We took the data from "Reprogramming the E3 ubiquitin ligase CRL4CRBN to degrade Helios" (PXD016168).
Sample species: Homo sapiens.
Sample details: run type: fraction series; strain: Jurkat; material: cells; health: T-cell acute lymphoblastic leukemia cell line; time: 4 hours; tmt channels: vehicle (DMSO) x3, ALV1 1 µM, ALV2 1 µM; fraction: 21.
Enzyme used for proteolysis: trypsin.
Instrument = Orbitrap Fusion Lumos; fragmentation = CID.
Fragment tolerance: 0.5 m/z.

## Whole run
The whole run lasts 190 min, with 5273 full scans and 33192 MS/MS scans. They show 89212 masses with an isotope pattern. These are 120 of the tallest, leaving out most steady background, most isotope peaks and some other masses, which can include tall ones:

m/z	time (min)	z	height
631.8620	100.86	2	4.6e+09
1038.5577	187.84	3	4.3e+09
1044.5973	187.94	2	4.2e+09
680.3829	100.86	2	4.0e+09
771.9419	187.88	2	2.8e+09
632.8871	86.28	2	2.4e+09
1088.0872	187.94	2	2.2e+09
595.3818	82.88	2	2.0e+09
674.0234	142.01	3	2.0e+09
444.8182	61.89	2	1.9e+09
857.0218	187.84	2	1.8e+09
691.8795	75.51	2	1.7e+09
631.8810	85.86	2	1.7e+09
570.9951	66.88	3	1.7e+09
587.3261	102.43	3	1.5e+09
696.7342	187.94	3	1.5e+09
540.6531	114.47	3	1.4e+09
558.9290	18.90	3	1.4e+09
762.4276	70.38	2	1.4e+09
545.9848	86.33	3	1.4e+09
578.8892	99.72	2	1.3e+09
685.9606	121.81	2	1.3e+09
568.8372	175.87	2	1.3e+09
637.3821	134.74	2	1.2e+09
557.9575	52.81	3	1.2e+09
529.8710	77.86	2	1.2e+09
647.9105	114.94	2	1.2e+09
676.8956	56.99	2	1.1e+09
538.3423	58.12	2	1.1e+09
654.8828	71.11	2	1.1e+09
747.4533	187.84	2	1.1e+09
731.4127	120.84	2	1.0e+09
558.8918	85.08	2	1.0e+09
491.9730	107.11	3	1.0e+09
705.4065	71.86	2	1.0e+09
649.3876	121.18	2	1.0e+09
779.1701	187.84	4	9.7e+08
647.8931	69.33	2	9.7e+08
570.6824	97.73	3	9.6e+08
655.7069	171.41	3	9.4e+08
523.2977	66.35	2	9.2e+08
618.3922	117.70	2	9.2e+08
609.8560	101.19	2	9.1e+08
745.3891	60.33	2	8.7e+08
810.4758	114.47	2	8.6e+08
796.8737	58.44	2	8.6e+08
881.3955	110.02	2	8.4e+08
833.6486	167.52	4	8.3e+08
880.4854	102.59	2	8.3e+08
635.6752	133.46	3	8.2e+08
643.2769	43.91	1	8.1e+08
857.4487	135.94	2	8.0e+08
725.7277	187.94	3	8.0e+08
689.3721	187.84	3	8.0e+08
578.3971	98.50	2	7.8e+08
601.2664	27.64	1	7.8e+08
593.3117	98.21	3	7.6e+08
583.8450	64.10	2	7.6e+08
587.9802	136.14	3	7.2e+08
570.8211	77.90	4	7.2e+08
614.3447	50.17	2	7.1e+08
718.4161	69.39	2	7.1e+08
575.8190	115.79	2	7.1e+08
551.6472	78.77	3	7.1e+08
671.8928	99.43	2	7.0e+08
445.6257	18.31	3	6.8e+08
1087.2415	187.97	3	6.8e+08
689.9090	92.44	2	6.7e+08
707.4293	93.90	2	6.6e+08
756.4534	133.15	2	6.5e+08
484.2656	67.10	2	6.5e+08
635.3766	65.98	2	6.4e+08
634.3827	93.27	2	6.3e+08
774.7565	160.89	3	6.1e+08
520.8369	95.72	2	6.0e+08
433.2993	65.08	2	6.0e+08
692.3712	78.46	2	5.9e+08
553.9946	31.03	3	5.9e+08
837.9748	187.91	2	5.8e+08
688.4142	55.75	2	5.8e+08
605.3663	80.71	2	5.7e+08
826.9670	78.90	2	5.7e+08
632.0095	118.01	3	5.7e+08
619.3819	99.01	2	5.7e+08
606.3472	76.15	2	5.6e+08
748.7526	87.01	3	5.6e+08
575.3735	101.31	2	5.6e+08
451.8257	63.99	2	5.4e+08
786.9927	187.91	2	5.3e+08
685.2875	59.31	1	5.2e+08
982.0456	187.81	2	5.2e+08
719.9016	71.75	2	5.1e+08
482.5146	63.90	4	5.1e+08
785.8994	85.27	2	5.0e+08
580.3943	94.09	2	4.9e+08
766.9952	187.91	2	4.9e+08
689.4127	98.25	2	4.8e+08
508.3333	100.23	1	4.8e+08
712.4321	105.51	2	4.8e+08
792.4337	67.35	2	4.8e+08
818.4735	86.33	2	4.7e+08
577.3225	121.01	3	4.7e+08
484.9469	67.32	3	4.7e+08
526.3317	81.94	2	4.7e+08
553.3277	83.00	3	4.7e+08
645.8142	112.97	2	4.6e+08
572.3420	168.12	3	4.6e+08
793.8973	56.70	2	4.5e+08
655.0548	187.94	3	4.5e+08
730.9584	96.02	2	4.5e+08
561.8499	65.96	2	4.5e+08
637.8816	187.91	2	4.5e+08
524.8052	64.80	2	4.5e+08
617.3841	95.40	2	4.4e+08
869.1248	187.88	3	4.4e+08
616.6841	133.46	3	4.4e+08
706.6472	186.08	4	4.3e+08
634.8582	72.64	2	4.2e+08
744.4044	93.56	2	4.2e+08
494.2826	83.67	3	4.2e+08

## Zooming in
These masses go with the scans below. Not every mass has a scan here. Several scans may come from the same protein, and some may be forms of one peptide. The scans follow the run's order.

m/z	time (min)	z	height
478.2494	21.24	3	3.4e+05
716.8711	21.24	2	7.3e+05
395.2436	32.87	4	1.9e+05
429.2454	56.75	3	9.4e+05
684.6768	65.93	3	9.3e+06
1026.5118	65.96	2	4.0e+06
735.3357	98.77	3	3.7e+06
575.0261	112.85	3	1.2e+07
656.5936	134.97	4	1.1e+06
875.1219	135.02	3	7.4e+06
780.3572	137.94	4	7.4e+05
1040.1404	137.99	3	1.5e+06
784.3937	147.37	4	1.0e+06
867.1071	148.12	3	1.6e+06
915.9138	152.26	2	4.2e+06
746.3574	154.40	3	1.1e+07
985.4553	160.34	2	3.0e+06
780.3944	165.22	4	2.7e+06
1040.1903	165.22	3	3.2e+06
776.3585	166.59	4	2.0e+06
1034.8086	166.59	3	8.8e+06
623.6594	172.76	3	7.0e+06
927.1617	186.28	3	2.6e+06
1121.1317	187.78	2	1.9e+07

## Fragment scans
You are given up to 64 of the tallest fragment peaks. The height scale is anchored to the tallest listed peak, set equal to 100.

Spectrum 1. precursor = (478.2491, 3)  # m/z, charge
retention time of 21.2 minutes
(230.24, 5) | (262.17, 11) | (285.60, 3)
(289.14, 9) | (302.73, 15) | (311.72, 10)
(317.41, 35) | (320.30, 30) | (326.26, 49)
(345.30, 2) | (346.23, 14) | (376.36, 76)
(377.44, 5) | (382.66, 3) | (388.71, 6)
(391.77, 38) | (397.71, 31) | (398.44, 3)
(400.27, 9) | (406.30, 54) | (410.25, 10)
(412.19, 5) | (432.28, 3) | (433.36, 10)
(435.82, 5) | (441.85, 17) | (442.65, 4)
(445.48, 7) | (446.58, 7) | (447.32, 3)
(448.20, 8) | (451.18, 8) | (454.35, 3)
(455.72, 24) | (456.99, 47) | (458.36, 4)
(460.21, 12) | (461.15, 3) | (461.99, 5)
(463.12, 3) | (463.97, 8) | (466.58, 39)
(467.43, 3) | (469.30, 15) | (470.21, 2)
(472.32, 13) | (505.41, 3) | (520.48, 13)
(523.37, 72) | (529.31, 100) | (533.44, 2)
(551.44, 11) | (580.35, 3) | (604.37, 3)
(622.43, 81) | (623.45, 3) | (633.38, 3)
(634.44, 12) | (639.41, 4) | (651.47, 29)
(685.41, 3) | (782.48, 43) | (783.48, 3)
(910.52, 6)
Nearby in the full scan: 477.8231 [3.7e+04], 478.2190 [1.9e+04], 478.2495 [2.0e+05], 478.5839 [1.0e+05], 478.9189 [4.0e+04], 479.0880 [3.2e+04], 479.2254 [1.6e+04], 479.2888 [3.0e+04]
Marked peaks: 376.36 = y1, 523.37 = y2, 262.17 = y2(2+), 651.47 = y3, 326.26 = y3(2+), 406.30 = y4(2+), 441.85 = y5(2+), 551.44 = b3, 622.43 = b4, 311.72 = b4(2+), 782.48 = b5, 391.77 = b5(2+), 910.52 = b6, 455.72 = b6(2+), 529.31 = b7(2+), 505.41 = y2-H2O, 634.44 = y3-NH3, 533.44 = b3-H2O, 604.37 = b4-H2O, 302.73 = b4-H2O(2+), 520.48 = b7-H2O(2+), 472.32 = precursor-H2O(3+), 377.44 = y1+i, 623.45 = b4+i, 783.48 = b5+i
Top hit: (+229.16)-YASAC(+57.02)QM(+15.99)K(+229.16) (99%)
From: Cation-independent mannose-6-phosphate receptor (IGF2R, P11717)

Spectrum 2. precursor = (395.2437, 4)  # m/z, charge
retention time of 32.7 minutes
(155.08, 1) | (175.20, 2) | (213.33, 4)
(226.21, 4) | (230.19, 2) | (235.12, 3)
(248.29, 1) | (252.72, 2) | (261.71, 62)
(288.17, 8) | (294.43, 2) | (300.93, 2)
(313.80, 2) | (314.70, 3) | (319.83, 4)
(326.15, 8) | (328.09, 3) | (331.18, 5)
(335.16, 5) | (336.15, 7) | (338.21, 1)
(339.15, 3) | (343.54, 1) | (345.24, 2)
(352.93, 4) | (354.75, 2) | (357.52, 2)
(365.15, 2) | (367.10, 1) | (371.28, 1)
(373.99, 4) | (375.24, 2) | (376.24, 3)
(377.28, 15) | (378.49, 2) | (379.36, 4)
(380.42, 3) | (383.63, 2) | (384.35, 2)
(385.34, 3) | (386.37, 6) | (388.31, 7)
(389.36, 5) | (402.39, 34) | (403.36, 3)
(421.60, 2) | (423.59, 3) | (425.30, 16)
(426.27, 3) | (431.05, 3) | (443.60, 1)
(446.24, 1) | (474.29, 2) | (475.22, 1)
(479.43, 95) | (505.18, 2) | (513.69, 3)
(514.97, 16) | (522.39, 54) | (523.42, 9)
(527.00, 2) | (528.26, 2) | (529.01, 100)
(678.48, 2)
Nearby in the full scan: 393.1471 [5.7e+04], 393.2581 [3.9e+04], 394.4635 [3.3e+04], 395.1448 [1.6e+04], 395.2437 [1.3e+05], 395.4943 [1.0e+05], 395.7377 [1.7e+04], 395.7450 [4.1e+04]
Marked peaks: 288.17 = y2, 425.30 = y3, 522.39 = y4, 261.71 = y4(2+), 388.31 = y7(2+), 402.39 = b3(2+), 479.43 = b5(2+), 529.01 = b6(2+), 426.27 = y3+i, 523.42 = y4+i
Top hit: (+229.16)-DTK(+229.16)PGVPHIR (99%)
From: Coiled-coil domain-containing protein 174 (CCDC174, Q6PII3)

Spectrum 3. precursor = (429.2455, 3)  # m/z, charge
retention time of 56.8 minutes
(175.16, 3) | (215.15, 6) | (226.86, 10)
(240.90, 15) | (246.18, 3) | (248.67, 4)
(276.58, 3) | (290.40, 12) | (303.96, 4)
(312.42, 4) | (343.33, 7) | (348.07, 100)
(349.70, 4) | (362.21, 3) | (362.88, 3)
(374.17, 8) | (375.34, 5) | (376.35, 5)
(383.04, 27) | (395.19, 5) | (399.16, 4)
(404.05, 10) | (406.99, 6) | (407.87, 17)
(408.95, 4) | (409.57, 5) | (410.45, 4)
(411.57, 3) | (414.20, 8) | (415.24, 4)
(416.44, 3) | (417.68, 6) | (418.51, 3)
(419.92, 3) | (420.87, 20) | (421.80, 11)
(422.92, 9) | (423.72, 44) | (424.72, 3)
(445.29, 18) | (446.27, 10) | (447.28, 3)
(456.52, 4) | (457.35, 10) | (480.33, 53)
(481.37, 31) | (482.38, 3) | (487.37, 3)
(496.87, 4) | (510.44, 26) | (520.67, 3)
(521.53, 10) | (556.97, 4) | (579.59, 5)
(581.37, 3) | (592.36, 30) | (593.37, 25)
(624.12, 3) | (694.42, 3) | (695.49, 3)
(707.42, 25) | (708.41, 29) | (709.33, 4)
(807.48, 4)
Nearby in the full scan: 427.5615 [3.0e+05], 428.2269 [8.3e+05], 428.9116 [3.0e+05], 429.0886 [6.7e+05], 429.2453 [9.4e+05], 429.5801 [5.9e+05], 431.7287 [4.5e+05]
Marked peaks: 175.16 = y1, 246.18 = y2, 374.17 = y3, 445.29 = y4, 592.36 = y5, 707.42 = y6, 404.05 = y7(2+), 343.33 = b1, 480.33 = b2, 240.90 = b2(2+), 290.40 = b3(2+), 694.42 = b4, 348.07 = b4(2+)
Top hit: (+229.16)-LHVDFAQAR (99%)
From: Ecto-NOX disulfide-thiol exchanger 1 (ENOX1, Q8TC92) (or a close relative)

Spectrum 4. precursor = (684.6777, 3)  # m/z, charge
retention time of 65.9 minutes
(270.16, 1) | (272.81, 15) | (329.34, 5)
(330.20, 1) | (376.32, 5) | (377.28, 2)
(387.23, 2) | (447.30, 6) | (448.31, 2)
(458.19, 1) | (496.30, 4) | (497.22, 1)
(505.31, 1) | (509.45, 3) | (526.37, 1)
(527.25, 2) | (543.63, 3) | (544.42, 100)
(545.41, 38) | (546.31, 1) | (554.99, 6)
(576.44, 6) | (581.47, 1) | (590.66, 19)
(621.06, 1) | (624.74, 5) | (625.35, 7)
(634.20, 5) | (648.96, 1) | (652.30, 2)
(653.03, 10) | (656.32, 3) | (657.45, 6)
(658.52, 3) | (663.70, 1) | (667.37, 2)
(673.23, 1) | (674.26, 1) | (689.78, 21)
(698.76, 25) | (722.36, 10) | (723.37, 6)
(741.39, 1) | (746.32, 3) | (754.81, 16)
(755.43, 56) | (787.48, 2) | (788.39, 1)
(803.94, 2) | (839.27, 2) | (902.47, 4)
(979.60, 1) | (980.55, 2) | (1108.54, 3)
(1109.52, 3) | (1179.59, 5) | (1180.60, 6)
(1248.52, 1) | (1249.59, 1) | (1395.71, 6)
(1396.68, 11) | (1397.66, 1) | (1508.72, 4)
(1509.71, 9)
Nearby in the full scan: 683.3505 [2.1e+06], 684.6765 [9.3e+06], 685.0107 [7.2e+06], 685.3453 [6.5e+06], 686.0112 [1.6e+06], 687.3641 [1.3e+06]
Marked peaks: 376.32 = y1, 447.30 = y2, 544.42 = y3, 272.81 = y3(2+), 657.45 = y4, 329.34 = y4(2+), 270.16 = b3, 496.30 = b5, 722.36 = b7, 1108.54 = b10, 554.99 = b10(2+), 1179.59 = b11, 590.66 = b11(2+), 1395.71 = b13, 698.76 = b13(2+), 1508.72 = b14, 754.81 = b14(2+), 624.74 = b12-H2O(2+), 689.78 = b13-H2O(2+) or b13-NH3(2+), 377.28 = y1+i, 448.31 = y2+i, 497.22 = b5+i, 545.41 = y3+i, 658.52 = y4+i, 723.37 = b7+i
Top hit: TPAPEPEPC(+57.02)EASELPAK(+229.16) (99%)
From: Cip1-interacting zinc finger protein (CIZ1, Q9ULV3)

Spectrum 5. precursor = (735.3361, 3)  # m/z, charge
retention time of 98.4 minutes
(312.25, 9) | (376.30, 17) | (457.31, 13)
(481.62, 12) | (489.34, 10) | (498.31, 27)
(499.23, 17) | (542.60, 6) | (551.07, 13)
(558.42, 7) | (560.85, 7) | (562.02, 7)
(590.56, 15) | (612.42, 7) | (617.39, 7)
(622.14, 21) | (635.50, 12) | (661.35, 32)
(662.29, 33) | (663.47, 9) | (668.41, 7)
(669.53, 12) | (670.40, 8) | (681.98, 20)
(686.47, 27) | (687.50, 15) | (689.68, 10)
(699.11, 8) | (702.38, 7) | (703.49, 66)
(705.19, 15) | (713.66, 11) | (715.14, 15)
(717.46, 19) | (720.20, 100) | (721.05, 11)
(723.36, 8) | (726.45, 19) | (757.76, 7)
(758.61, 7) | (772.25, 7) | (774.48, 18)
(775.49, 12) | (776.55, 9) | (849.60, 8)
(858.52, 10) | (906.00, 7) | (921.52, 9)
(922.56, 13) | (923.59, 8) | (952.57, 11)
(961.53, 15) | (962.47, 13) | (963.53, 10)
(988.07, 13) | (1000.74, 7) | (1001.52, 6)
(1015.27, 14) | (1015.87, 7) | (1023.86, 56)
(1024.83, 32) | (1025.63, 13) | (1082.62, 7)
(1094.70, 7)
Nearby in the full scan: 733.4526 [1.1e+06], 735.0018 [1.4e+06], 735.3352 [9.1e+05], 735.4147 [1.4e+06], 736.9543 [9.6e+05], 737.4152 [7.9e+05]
Marked peaks: nothing assigned
Top hit: unknown

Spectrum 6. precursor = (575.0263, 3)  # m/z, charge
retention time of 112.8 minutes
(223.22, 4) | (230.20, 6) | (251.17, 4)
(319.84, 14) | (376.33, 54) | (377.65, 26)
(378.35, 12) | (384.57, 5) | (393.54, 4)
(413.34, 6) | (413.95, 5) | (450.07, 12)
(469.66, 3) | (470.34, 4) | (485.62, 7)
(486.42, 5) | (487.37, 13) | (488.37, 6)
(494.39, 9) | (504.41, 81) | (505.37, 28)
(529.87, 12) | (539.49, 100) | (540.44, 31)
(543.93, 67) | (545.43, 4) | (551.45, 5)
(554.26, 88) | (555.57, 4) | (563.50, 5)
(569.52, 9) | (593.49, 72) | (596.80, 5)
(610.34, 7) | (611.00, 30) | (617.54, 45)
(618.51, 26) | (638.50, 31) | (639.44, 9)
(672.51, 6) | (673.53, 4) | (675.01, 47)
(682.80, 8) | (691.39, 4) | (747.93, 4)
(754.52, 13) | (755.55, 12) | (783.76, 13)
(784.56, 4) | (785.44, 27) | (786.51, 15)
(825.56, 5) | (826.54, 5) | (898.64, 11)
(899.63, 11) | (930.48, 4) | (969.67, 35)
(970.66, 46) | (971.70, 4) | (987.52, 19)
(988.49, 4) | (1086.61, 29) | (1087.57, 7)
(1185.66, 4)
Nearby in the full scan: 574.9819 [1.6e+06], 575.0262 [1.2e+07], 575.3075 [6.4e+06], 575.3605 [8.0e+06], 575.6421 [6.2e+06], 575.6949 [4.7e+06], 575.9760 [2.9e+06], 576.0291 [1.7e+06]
Marked peaks: 376.33 = y1, 504.41 = y2, 617.54 = y3, 754.52 = y4, 825.56 = y5, 413.34 = y5(2+), 672.51 = b5, 785.44 = b6, 898.64 = b7, 450.07 = b7(2+), 969.67 = b8, 554.26 = b9(2+), 610.34 = b10(2+), 487.37 = y2-NH3, 488.37 = y2-NH3+i, 505.37 = y2+i, 786.51 = b6+i
Top hit: (+229.16)-LQGGSILAHIQK(+229.16) (99%)
From: MAP kinase-interacting serine/threonine-protein kinase 1 (MKNK1, Q9BUB5)

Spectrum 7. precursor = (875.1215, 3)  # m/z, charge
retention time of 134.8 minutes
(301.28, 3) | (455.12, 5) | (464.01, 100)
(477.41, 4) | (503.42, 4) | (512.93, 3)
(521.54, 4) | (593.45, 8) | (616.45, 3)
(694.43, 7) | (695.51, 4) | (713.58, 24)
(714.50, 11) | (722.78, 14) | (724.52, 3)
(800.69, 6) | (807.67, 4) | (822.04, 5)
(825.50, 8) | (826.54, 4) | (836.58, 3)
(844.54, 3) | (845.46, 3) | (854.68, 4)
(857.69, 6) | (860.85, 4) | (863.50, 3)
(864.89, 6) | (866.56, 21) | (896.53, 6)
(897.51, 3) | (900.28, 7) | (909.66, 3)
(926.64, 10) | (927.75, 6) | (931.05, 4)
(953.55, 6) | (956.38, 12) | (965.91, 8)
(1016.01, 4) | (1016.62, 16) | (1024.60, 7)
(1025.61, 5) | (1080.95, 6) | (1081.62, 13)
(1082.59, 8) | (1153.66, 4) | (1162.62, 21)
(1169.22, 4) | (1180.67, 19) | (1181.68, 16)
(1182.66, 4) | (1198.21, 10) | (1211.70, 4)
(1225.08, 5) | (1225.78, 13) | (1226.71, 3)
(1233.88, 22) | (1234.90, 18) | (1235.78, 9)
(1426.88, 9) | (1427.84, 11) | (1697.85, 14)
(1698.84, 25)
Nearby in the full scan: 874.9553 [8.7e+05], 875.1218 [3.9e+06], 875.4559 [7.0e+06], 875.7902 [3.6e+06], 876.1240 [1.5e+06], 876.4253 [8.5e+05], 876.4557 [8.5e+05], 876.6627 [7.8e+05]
Marked peaks: 503.42 = y5, 616.45 = y6, 926.64 = y9, 464.01 = y9(2+), 521.54 = y10(2+), 722.78 = y14(2+), 800.69 = y16(2+), 900.28 = y19(2+), 965.91 = y20(2+), 1016.01 = y21(2+), 301.28 = b1, 593.45 = b3, 694.43 = b4, 825.50 = b5, 896.53 = b6, 953.55 = b7, 1081.62 = b9, 1180.67 = b10, 1697.85 = b15, 956.38 = b17(2+), 909.66 = y9-NH3, 1426.88 = y14-NH3, 826.54 = b5+i, 897.51 = b6+i, 927.75 = y9+i, 1082.59 = b9+i, 1181.68 = b10+i
Top hit: (+229.16)-AYETMAGAGVPFSAN(+0.98)GRPLASGIR (98%)
From: Metastasis-associated protein MTA2 (MTA2, O94776)

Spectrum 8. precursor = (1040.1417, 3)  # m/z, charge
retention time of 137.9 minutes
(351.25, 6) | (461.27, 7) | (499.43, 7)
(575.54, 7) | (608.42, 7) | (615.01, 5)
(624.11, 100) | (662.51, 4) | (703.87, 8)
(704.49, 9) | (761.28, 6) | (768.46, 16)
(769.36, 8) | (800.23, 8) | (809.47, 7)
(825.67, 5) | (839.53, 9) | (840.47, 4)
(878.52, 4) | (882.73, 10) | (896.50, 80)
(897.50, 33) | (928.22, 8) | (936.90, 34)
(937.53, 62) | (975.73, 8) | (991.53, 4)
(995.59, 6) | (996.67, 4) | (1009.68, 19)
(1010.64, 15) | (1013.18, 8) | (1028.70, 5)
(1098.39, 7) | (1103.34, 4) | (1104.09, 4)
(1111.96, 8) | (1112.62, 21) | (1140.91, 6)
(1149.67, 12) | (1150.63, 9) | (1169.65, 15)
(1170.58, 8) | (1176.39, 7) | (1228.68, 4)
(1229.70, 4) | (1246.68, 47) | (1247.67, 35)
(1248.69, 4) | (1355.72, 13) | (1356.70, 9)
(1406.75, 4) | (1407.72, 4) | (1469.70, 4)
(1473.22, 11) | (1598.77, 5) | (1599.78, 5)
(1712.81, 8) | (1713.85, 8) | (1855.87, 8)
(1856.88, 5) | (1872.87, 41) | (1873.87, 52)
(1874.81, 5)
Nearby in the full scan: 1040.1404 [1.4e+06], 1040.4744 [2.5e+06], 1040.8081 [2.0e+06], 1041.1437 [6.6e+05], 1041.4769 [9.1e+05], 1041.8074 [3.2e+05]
Marked peaks: 461.27 = y4, 608.42 = y5, 768.46 = y6, 839.53 = y7, 896.50 = y8, 995.59 = y9, 1149.67 = y11, 575.54 = y11(2+), 1246.68 = y12, 624.11 = y12(2+), 1406.75 = y13, 703.87 = y13(2+), 825.67 = y15(2+), 882.73 = y16(2+), 975.73 = y18(2+), 499.43 = b3, 662.51 = b4, 809.47 = b5, 1009.68 = b7, 1169.65 = b8, 1355.72 = b10, 1469.70 = b11, 1598.77 = b12, 800.23 = b12(2+), 1712.81 = b13, 1872.87 = b14, 936.90 = b14(2+), 1176.39 = b20(2+), 1228.68 = y12-H2O, 991.53 = b7-H2O, 1855.87 = b14-NH3, 928.22 = b14-H2O(2+), 1111.96 = y20(2+) or b18(2+), 769.36 = y6+i, 840.47 = y7+i, 897.50 = y8+i, 996.67 = y9+i, 1010.64 = b7+i, 1150.63 = y11+i, 1170.58 = b8+i, 1247.67 = y12+i, 1356.70 = b10+i, 1599.78 = b12+i, 1713.85 = b13+i, 1856.88 = b14-NH3+i, 1873.87 = b14+i
Top hit: (+229.16)-GLVYM(+15.99)SIC(+57.02)GENENC(+57.02)PPGVGAC(+57.02)FGQTR (99%)
From: Cation-independent mannose-6-phosphate receptor (IGF2R, P11717)

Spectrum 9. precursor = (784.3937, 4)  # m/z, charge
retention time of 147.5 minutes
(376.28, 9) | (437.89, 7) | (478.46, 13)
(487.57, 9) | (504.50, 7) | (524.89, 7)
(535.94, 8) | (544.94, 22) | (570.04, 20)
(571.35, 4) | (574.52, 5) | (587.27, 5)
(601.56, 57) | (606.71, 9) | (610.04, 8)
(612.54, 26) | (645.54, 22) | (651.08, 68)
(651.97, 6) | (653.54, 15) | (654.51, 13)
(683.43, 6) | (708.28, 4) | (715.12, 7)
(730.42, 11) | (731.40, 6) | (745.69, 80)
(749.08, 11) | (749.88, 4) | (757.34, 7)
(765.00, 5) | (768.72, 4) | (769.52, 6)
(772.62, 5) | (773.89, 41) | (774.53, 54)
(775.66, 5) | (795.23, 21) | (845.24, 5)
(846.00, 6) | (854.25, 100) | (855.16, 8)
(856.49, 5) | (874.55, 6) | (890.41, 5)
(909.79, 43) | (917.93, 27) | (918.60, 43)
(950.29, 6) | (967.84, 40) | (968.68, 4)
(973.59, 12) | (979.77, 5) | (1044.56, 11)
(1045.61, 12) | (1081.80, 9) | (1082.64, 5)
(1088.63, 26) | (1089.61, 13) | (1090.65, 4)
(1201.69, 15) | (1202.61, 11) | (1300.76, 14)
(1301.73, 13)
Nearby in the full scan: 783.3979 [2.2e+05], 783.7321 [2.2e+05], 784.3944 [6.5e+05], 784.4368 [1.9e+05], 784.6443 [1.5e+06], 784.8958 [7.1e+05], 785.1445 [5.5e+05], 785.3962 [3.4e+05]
Marked peaks: 376.28 = y1, 524.89 = y6(2+), 574.52 = y7(2+), 610.04 = y8(2+), 653.54 = y9(2+), 745.69 = y11(2+), 773.89 = y12(2+), 854.25 = y13(2+), 917.93 = y14(2+), 612.54 = y14(3+), 967.84 = y15(2+), 645.54 = y15(3+), 1081.80 = y17(2+), 730.42 = b4, 874.55 = b6, 973.59 = b7, 1088.63 = b8, 544.94 = b8(2+), 1201.69 = b9, 601.56 = b9(2+), 1300.76 = b10, 651.08 = b10(2+), 795.23 = b12(2+), 765.00 = y12-H2O(2+), 769.52 = b5-H2O, 856.49 = b6-H2O, 731.40 = b4+i, 1089.61 = b8+i, 1202.61 = b9+i, 1301.73 = b10+i
Top hit: (+229.16)-INIC(+57.02)GSVDIVQC(+57.02)GPSSAVC(+57.02)M(+15.99)HDLK(+229.16) (99%)
From: Cation-independent mannose-6-phosphate receptor (IGF2R, P11717)

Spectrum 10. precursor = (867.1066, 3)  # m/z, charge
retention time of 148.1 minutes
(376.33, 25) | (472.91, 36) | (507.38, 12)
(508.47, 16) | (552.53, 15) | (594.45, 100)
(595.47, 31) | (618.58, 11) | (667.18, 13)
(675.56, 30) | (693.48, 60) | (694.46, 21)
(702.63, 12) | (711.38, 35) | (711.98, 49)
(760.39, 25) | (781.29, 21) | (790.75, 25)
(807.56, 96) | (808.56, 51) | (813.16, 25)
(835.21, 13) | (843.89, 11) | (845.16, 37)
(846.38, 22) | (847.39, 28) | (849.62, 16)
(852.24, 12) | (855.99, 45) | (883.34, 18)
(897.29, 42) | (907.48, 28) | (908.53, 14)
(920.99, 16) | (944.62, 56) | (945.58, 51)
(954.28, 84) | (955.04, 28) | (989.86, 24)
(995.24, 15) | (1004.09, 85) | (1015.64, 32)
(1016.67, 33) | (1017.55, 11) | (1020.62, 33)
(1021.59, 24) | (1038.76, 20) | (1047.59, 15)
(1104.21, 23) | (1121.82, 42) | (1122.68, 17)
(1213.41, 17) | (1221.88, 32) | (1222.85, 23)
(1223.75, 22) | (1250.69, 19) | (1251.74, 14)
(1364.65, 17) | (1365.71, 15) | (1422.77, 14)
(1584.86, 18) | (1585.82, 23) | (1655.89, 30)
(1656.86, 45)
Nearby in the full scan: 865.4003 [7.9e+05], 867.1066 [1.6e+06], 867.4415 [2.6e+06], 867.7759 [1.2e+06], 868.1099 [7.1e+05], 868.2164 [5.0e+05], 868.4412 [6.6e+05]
Marked peaks: 376.33 = y1, 507.38 = y2, 594.45 = y3, 693.48 = y4, 807.56 = y5, 944.62 = y6, 472.91 = y6(2+), 1015.64 = y7, 508.47 = y7(2+), 618.58 = y9(2+), 675.56 = y10(2+), 790.75 = y12(2+), 847.39 = y13(2+), 1121.82 = y17(2+), 760.39 = b4, 907.48 = b5, 1020.62 = b6, 1250.69 = b8, 1364.65 = b9, 711.38 = b10(2+), 1584.86 = b11, 1655.89 = b12, 897.29 = b13(2+), 954.28 = b14(2+), 702.63 = b10-H2O(2+), 595.47 = y3+i, 694.46 = y4+i, 808.56 = y5+i, 908.53 = b5+i, 1021.59 = b6+i, 1251.74 = b8+i, 1365.71 = b9+i
Top hit: (+229.16)-QLC(+57.02)EFLTENGYAHNVSMK(+229.16) (99%)
From: Kinetochore protein NDC80 homolog (NDC80, O14777)

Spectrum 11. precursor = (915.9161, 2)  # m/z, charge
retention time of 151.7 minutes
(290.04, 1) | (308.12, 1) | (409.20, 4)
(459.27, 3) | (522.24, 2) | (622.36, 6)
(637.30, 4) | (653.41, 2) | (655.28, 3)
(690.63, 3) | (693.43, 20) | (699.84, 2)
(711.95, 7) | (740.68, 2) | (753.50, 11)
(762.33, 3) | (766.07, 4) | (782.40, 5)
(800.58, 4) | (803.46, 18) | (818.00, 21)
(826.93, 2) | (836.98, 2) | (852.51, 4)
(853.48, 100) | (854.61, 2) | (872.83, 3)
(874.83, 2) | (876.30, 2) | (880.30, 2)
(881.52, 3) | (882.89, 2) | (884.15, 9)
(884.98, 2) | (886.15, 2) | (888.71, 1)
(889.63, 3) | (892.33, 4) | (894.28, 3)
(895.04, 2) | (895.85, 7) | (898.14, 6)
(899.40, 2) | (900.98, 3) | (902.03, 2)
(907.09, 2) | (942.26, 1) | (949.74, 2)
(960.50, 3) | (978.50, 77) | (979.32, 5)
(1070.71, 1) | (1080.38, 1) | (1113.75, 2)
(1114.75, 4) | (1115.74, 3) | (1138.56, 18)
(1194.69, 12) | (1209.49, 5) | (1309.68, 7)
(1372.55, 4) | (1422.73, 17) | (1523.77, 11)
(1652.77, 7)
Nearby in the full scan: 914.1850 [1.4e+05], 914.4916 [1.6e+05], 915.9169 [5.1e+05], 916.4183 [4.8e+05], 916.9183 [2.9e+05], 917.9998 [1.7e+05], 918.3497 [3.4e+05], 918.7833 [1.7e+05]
Marked peaks: 308.12 = y2, 409.20 = y3, 522.24 = y4, 637.30 = y5, 881.52 = y7, 978.50 = y8, 1138.56 = y9, 1209.49 = y10, 1372.55 = y11, 459.27 = b2, 622.36 = b3, 693.43 = b4, 853.48 = b5, 1194.69 = b8, 1309.68 = b9, 1422.73 = b10, 1523.77 = b11, 1652.77 = b12, 960.50 = y8-H2O, 907.09 = precursor-H2O(2+), 854.61 = b5+i, 979.32 = y8+i
Top hit: (+229.16)-TQYAC(+57.02)PPFDLTEC(+57.02) (99%)
From: Cation-independent mannose-6-phosphate receptor (IGF2R, P11717)

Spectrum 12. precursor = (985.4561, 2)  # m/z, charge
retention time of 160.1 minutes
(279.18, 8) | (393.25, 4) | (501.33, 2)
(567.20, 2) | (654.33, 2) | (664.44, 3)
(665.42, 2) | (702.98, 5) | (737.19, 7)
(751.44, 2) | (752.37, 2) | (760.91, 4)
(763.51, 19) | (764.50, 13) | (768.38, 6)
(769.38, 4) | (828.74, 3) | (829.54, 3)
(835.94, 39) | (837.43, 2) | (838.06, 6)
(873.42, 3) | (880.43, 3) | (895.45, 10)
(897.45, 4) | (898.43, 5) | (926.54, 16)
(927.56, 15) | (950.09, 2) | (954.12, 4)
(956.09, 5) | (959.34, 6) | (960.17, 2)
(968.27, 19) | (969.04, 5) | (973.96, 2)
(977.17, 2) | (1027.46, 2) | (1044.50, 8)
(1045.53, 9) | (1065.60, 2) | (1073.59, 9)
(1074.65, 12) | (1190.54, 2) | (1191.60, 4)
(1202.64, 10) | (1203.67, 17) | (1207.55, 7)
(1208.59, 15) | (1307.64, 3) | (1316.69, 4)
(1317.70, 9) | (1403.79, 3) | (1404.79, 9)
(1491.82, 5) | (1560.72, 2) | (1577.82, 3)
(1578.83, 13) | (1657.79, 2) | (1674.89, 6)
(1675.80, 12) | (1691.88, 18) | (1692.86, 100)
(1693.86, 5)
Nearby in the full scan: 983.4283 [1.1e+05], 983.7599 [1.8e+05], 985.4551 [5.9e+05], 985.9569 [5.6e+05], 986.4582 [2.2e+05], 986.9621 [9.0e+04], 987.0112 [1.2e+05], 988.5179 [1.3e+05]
Marked peaks: 279.18 = y2, 393.25 = y3, 567.20 = y5, 654.33 = y6, 768.38 = y7, 897.45 = y8, 1044.50 = y9, 1207.55 = y10, 501.33 = b3, 664.44 = b4, 763.51 = b5, 926.54 = b6, 1073.59 = b7, 1202.64 = b8, 1316.69 = b9, 1403.79 = b10, 1577.82 = b12, 1691.88 = b13, 751.44 = y7-NH3, 880.43 = y8-NH3, 1027.46 = y9-NH3, 1190.54 = y10-NH3, 1560.72 = b12-NH3, 1674.89 = b13-NH3, 1045.53 = a7
Top hit: (+229.16)-VGDYVYFENSSSNPY (99%)
From: Metastasis-associated protein MTA2 (MTA2, O94776) (or a close relative)

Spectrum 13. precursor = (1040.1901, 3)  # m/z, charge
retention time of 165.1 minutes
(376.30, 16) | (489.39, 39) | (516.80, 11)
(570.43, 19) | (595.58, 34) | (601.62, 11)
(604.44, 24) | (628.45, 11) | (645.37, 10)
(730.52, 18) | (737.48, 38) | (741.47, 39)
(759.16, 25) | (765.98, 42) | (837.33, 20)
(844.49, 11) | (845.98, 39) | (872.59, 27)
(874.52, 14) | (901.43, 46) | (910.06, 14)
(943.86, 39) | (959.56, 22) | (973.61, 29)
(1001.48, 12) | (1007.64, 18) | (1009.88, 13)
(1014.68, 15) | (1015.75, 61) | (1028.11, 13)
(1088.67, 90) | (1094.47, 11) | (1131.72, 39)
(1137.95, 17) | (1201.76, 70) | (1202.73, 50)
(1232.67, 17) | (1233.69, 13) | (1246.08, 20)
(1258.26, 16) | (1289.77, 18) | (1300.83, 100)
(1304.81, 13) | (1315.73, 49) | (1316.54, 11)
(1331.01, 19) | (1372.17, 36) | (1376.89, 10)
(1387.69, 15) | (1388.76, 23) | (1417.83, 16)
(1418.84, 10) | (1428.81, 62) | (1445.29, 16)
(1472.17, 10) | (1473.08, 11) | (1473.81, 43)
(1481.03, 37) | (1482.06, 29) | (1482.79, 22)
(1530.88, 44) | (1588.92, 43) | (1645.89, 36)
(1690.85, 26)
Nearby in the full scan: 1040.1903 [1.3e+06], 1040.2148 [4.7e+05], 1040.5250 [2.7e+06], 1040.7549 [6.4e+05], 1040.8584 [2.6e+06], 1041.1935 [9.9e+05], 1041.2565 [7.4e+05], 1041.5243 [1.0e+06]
Against scan 9, this peptide measures about 16.00 Da lighter. Shared peaks include that scan's b4, b6, b7, b8, b9, b10 and y1. Shifted by that mass, divided by the ion's charge: scan 9's y6(2+) to 516.80, y9(2+) to 645.37, y11(2+) to 737.48, y12(2+) to 765.98, y13(2+) to 845.98.
Marked peaks: 376.30 = y1, 489.39 = y2, 604.44 = y3, 741.47 = y4, 872.59 = y5, 516.80 = y6(2+), 1131.72 = y7, 1202.73 = y8, 1289.77 = y9, 645.37 = y9(2+), 1376.89 = y10, 1473.81 = y11, 737.48 = y11(2+), 1530.88 = y12, 765.98 = y12(2+), 1690.85 = y13, 845.98 = y13(2+), 910.06 = y14(2+), 1388.76 = y23(2+), 570.43 = b3, 730.52 = b4, 874.52 = b6, 973.61 = b7, 1088.67 = b8, 1201.76 = b9, 1300.83 = b10, 1428.81 = b11, 1588.92 = b12, 1645.89 = b13, 1258.26 = b21(2+), 1315.73 = b22(2+), 1372.17 = b23(2+), 1014.68 = y6-H2O
Top hit: (+229.16)-INIC(+57.02)GSVDIVQC(+57.02)GPSSAVC(+57.02)MHDLK(+229.16) (99%)
From: Cation-independent mannose-6-phosphate receptor (IGF2R, P11717)

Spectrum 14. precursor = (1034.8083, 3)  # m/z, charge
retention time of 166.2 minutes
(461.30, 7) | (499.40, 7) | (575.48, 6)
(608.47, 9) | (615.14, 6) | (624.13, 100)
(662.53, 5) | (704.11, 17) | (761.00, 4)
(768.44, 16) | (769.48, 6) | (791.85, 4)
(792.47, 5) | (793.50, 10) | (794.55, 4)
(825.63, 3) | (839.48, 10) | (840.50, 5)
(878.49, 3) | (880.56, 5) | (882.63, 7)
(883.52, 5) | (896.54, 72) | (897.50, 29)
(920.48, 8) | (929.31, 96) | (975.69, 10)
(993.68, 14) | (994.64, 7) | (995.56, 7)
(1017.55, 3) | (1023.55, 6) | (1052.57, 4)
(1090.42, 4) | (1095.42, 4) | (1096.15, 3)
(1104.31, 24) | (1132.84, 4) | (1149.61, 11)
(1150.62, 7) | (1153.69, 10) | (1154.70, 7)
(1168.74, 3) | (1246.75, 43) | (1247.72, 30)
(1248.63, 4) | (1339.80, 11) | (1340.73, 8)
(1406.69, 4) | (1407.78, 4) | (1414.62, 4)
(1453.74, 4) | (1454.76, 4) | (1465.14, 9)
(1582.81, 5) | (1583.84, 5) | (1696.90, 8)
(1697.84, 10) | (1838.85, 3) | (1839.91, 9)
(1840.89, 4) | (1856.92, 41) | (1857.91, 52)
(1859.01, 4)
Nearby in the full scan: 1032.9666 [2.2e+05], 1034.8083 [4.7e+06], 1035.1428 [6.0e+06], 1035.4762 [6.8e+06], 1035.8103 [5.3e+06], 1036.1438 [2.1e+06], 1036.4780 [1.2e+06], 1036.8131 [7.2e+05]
Relative to scan 8, this peptide measures about 16.00 Da lighter. Recurring here: that scan's y11, y11(2+), y12, y12(2+), y13, y13(2+), y15(2+) and y16(2+). Moved by the same mass: that scan's b5 to 793.50, b7 to 993.68, b8 to 1153.69, b10 to 1339.80, b11 to 1453.74.
Marked peaks: 461.30 = y4, 608.47 = y5, 768.44 = y6, 839.48 = y7, 896.54 = y8, 1052.57 = y10, 1149.61 = y11, 575.48 = y11(2+), 1246.75 = y12, 624.13 = y12(2+), 1406.69 = y13, 704.11 = y13(2+), 761.00 = y14(2+), 825.63 = y15(2+), 882.63 = y16(2+), 499.40 = b3, 662.53 = b4, 793.50 = b5, 880.56 = b6, 993.68 = b7, 1153.69 = b8, 1339.80 = b10, 1453.74 = b11, 1582.81 = b12, 1696.90 = b13, 1856.92 = b14, 929.31 = b14(2+), 1104.31 = b18(2+), 1132.84 = b19(2+), 1465.14 = b25(2+), 878.49 = y8-H2O, 1838.85 = b14-H2O, 1839.91 = b14-NH3, 975.69 = y18(2+) or b7-H2O, 769.48 = y6+i, 794.55 = b5+i, 840.50 = y7+i, 897.50 = y8+i, 994.64 = b7+i, 1150.62 = y11+i, 1154.70 = b8+i, 1247.72 = y12+i, 1340.73 = b10+i, 1407.78 = y13+i, 1454.76 = b11+i, 1583.84 = b12+i, 1697.84 = b13+i, 1840.89 = b14-NH3+i, 1857.91 = b14+i
Top hit: (+229.16)-GLVYMSIC(+57.02)GENENC(+57.02)PPGVGAC(+57.02)FGQTR (99%)
From: Cation-independent mannose-6-phosphate receptor (IGF2R, P11717)

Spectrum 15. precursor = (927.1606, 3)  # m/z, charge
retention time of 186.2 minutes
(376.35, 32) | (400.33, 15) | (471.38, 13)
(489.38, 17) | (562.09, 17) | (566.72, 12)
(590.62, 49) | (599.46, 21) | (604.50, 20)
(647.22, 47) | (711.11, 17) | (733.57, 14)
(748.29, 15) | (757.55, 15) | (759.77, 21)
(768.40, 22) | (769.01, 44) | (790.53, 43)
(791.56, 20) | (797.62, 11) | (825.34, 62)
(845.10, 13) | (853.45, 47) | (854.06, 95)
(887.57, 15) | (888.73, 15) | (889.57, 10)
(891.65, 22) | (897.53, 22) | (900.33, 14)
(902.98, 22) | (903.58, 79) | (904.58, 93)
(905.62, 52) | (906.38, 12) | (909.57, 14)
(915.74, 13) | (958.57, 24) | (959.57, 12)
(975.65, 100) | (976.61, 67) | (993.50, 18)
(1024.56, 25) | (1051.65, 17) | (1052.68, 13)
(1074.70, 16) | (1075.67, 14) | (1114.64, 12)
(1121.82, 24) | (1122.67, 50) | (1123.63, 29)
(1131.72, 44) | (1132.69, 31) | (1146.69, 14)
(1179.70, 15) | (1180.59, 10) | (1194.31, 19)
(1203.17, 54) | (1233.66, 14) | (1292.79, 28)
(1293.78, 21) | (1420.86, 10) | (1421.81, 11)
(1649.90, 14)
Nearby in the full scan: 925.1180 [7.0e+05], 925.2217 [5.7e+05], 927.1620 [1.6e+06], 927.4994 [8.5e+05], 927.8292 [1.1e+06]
Marked peaks: 376.35 = y1, 489.38 = y2, 604.50 = y3, 733.57 = y4, 790.53 = y5, 975.65 = y7, 1074.70 = y8, 1131.72 = y9, 400.33 = b2, 471.38 = b3, 599.46 = b5, 757.55 = b7, 1051.65 = b9, 1122.67 = b10, 1179.70 = b11, 590.62 = b11(2+), 1292.79 = b12, 647.22 = b12(2+), 1420.86 = b13, 711.11 = b13(2+), 768.40 = b14(2+), 825.34 = b15(2+), 853.45 = b16(2+), 902.98 = b17(2+), 958.57 = y7-NH3, 1114.64 = y9-NH3, 887.57 = y6-NH3 or b8-NH3, 904.58 = y6 or b8, 791.56 = y5+i, 959.57 = y7-NH3+i, 976.61 = y7+i, 1052.68 = b9+i, 1123.63 = b10+i, 1132.69 = y9+i, 1180.59 = b11+i, 1293.78 = b12+i, 1421.81 = b13+i
Top hit: (+229.16)-AVAGASAM(+15.99)FAGLQDLGVANGEDLK(+229.16) (99%)
From: Isoform 2 of Negative elongation factor B (NELFB, Q8WX92-2)

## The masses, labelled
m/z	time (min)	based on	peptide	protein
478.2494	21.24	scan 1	(+229.16)-YASAC(+57.02)QM(+15.99)K(+229.16)	IGF2R
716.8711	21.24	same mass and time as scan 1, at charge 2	(+229.16)-YASAC(+57.02)QM(+15.99)K(+229.16)	IGF2R
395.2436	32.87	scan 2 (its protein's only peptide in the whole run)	(+229.16)-DTK(+229.16)PGVPHIR	CCDC174 (rests on one peptide)
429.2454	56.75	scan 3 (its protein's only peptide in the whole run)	(+229.16)-LHVDFAQAR	ENOX1 (or a close relative) (rests on one peptide)
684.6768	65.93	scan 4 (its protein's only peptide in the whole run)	TPAPEPEPC(+57.02)EASELPAK(+229.16)	CIZ1 (rests on one peptide)
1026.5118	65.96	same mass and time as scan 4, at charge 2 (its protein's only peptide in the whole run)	TPAPEPEPC(+57.02)EASELPAK(+229.16)	CIZ1 (rests on one peptide)
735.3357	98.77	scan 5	not assigned	-
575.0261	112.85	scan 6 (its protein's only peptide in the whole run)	(+229.16)-LQGGSILAHIQK(+229.16)	MKNK1 (rests on one peptide)
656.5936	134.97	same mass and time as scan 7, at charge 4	(+229.16)-AYETMAGAGVPFSAN(+0.98)GRPLASGIR	MTA2
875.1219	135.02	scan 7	(+229.16)-AYETMAGAGVPFSAN(+0.98)GRPLASGIR	MTA2
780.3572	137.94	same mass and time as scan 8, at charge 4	(+229.16)-GLVYM(+15.99)SIC(+57.02)GENENC(+57.02)PPGVGAC(+57.02)FGQTR	IGF2R
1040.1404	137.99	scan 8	(+229.16)-GLVYM(+15.99)SIC(+57.02)GENENC(+57.02)PPGVGAC(+57.02)FGQTR	IGF2R
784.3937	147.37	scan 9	(+229.16)-INIC(+57.02)GSVDIVQC(+57.02)GPSSAVC(+57.02)M(+15.99)HDLK(+229.16)	IGF2R
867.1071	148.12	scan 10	(+229.16)-QLC(+57.02)EFLTENGYAHNVSMK(+229.16)	NDC80
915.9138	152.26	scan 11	(+229.16)-TQYAC(+57.02)PPFDLTEC(+57.02)	IGF2R
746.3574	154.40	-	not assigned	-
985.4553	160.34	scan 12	(+229.16)-VGDYVYFENSSSNPY	MTA2 (or a close relative)
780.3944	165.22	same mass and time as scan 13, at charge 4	(+229.16)-INIC(+57.02)GSVDIVQC(+57.02)GPSSAVC(+57.02)MHDLK(+229.16)	IGF2R
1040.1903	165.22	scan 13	(+229.16)-INIC(+57.02)GSVDIVQC(+57.02)GPSSAVC(+57.02)MHDLK(+229.16)	IGF2R
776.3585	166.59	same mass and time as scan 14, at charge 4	(+229.16)-GLVYMSIC(+57.02)GENENC(+57.02)PPGVGAC(+57.02)FGQTR	IGF2R
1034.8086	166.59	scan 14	(+229.16)-GLVYMSIC(+57.02)GENENC(+57.02)PPGVGAC(+57.02)FGQTR	IGF2R
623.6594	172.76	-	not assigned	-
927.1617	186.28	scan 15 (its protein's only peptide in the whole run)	(+229.16)-AVAGASAM(+15.99)FAGLQDLGVANGEDLK(+229.16)	NELFB (rests on one peptide)
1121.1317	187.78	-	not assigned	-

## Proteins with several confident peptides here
- Scans 1, 8, 9, 11, 13 and 14: 4 peptides of Cation-independent mannose-6-phosphate receptor (IGF2R, P11717). These scans cover residues 66-89, 826-833, 1357-1369 and 1546-1571 of its 2491 residues.
- Scans 7 and 12: 2 peptides of Metastasis-associated protein MTA2 (MTA2, O94776). These scans cover residues 8-22 and 561-584 of its 668 residues. 1 of the peptides could also come from a close relative.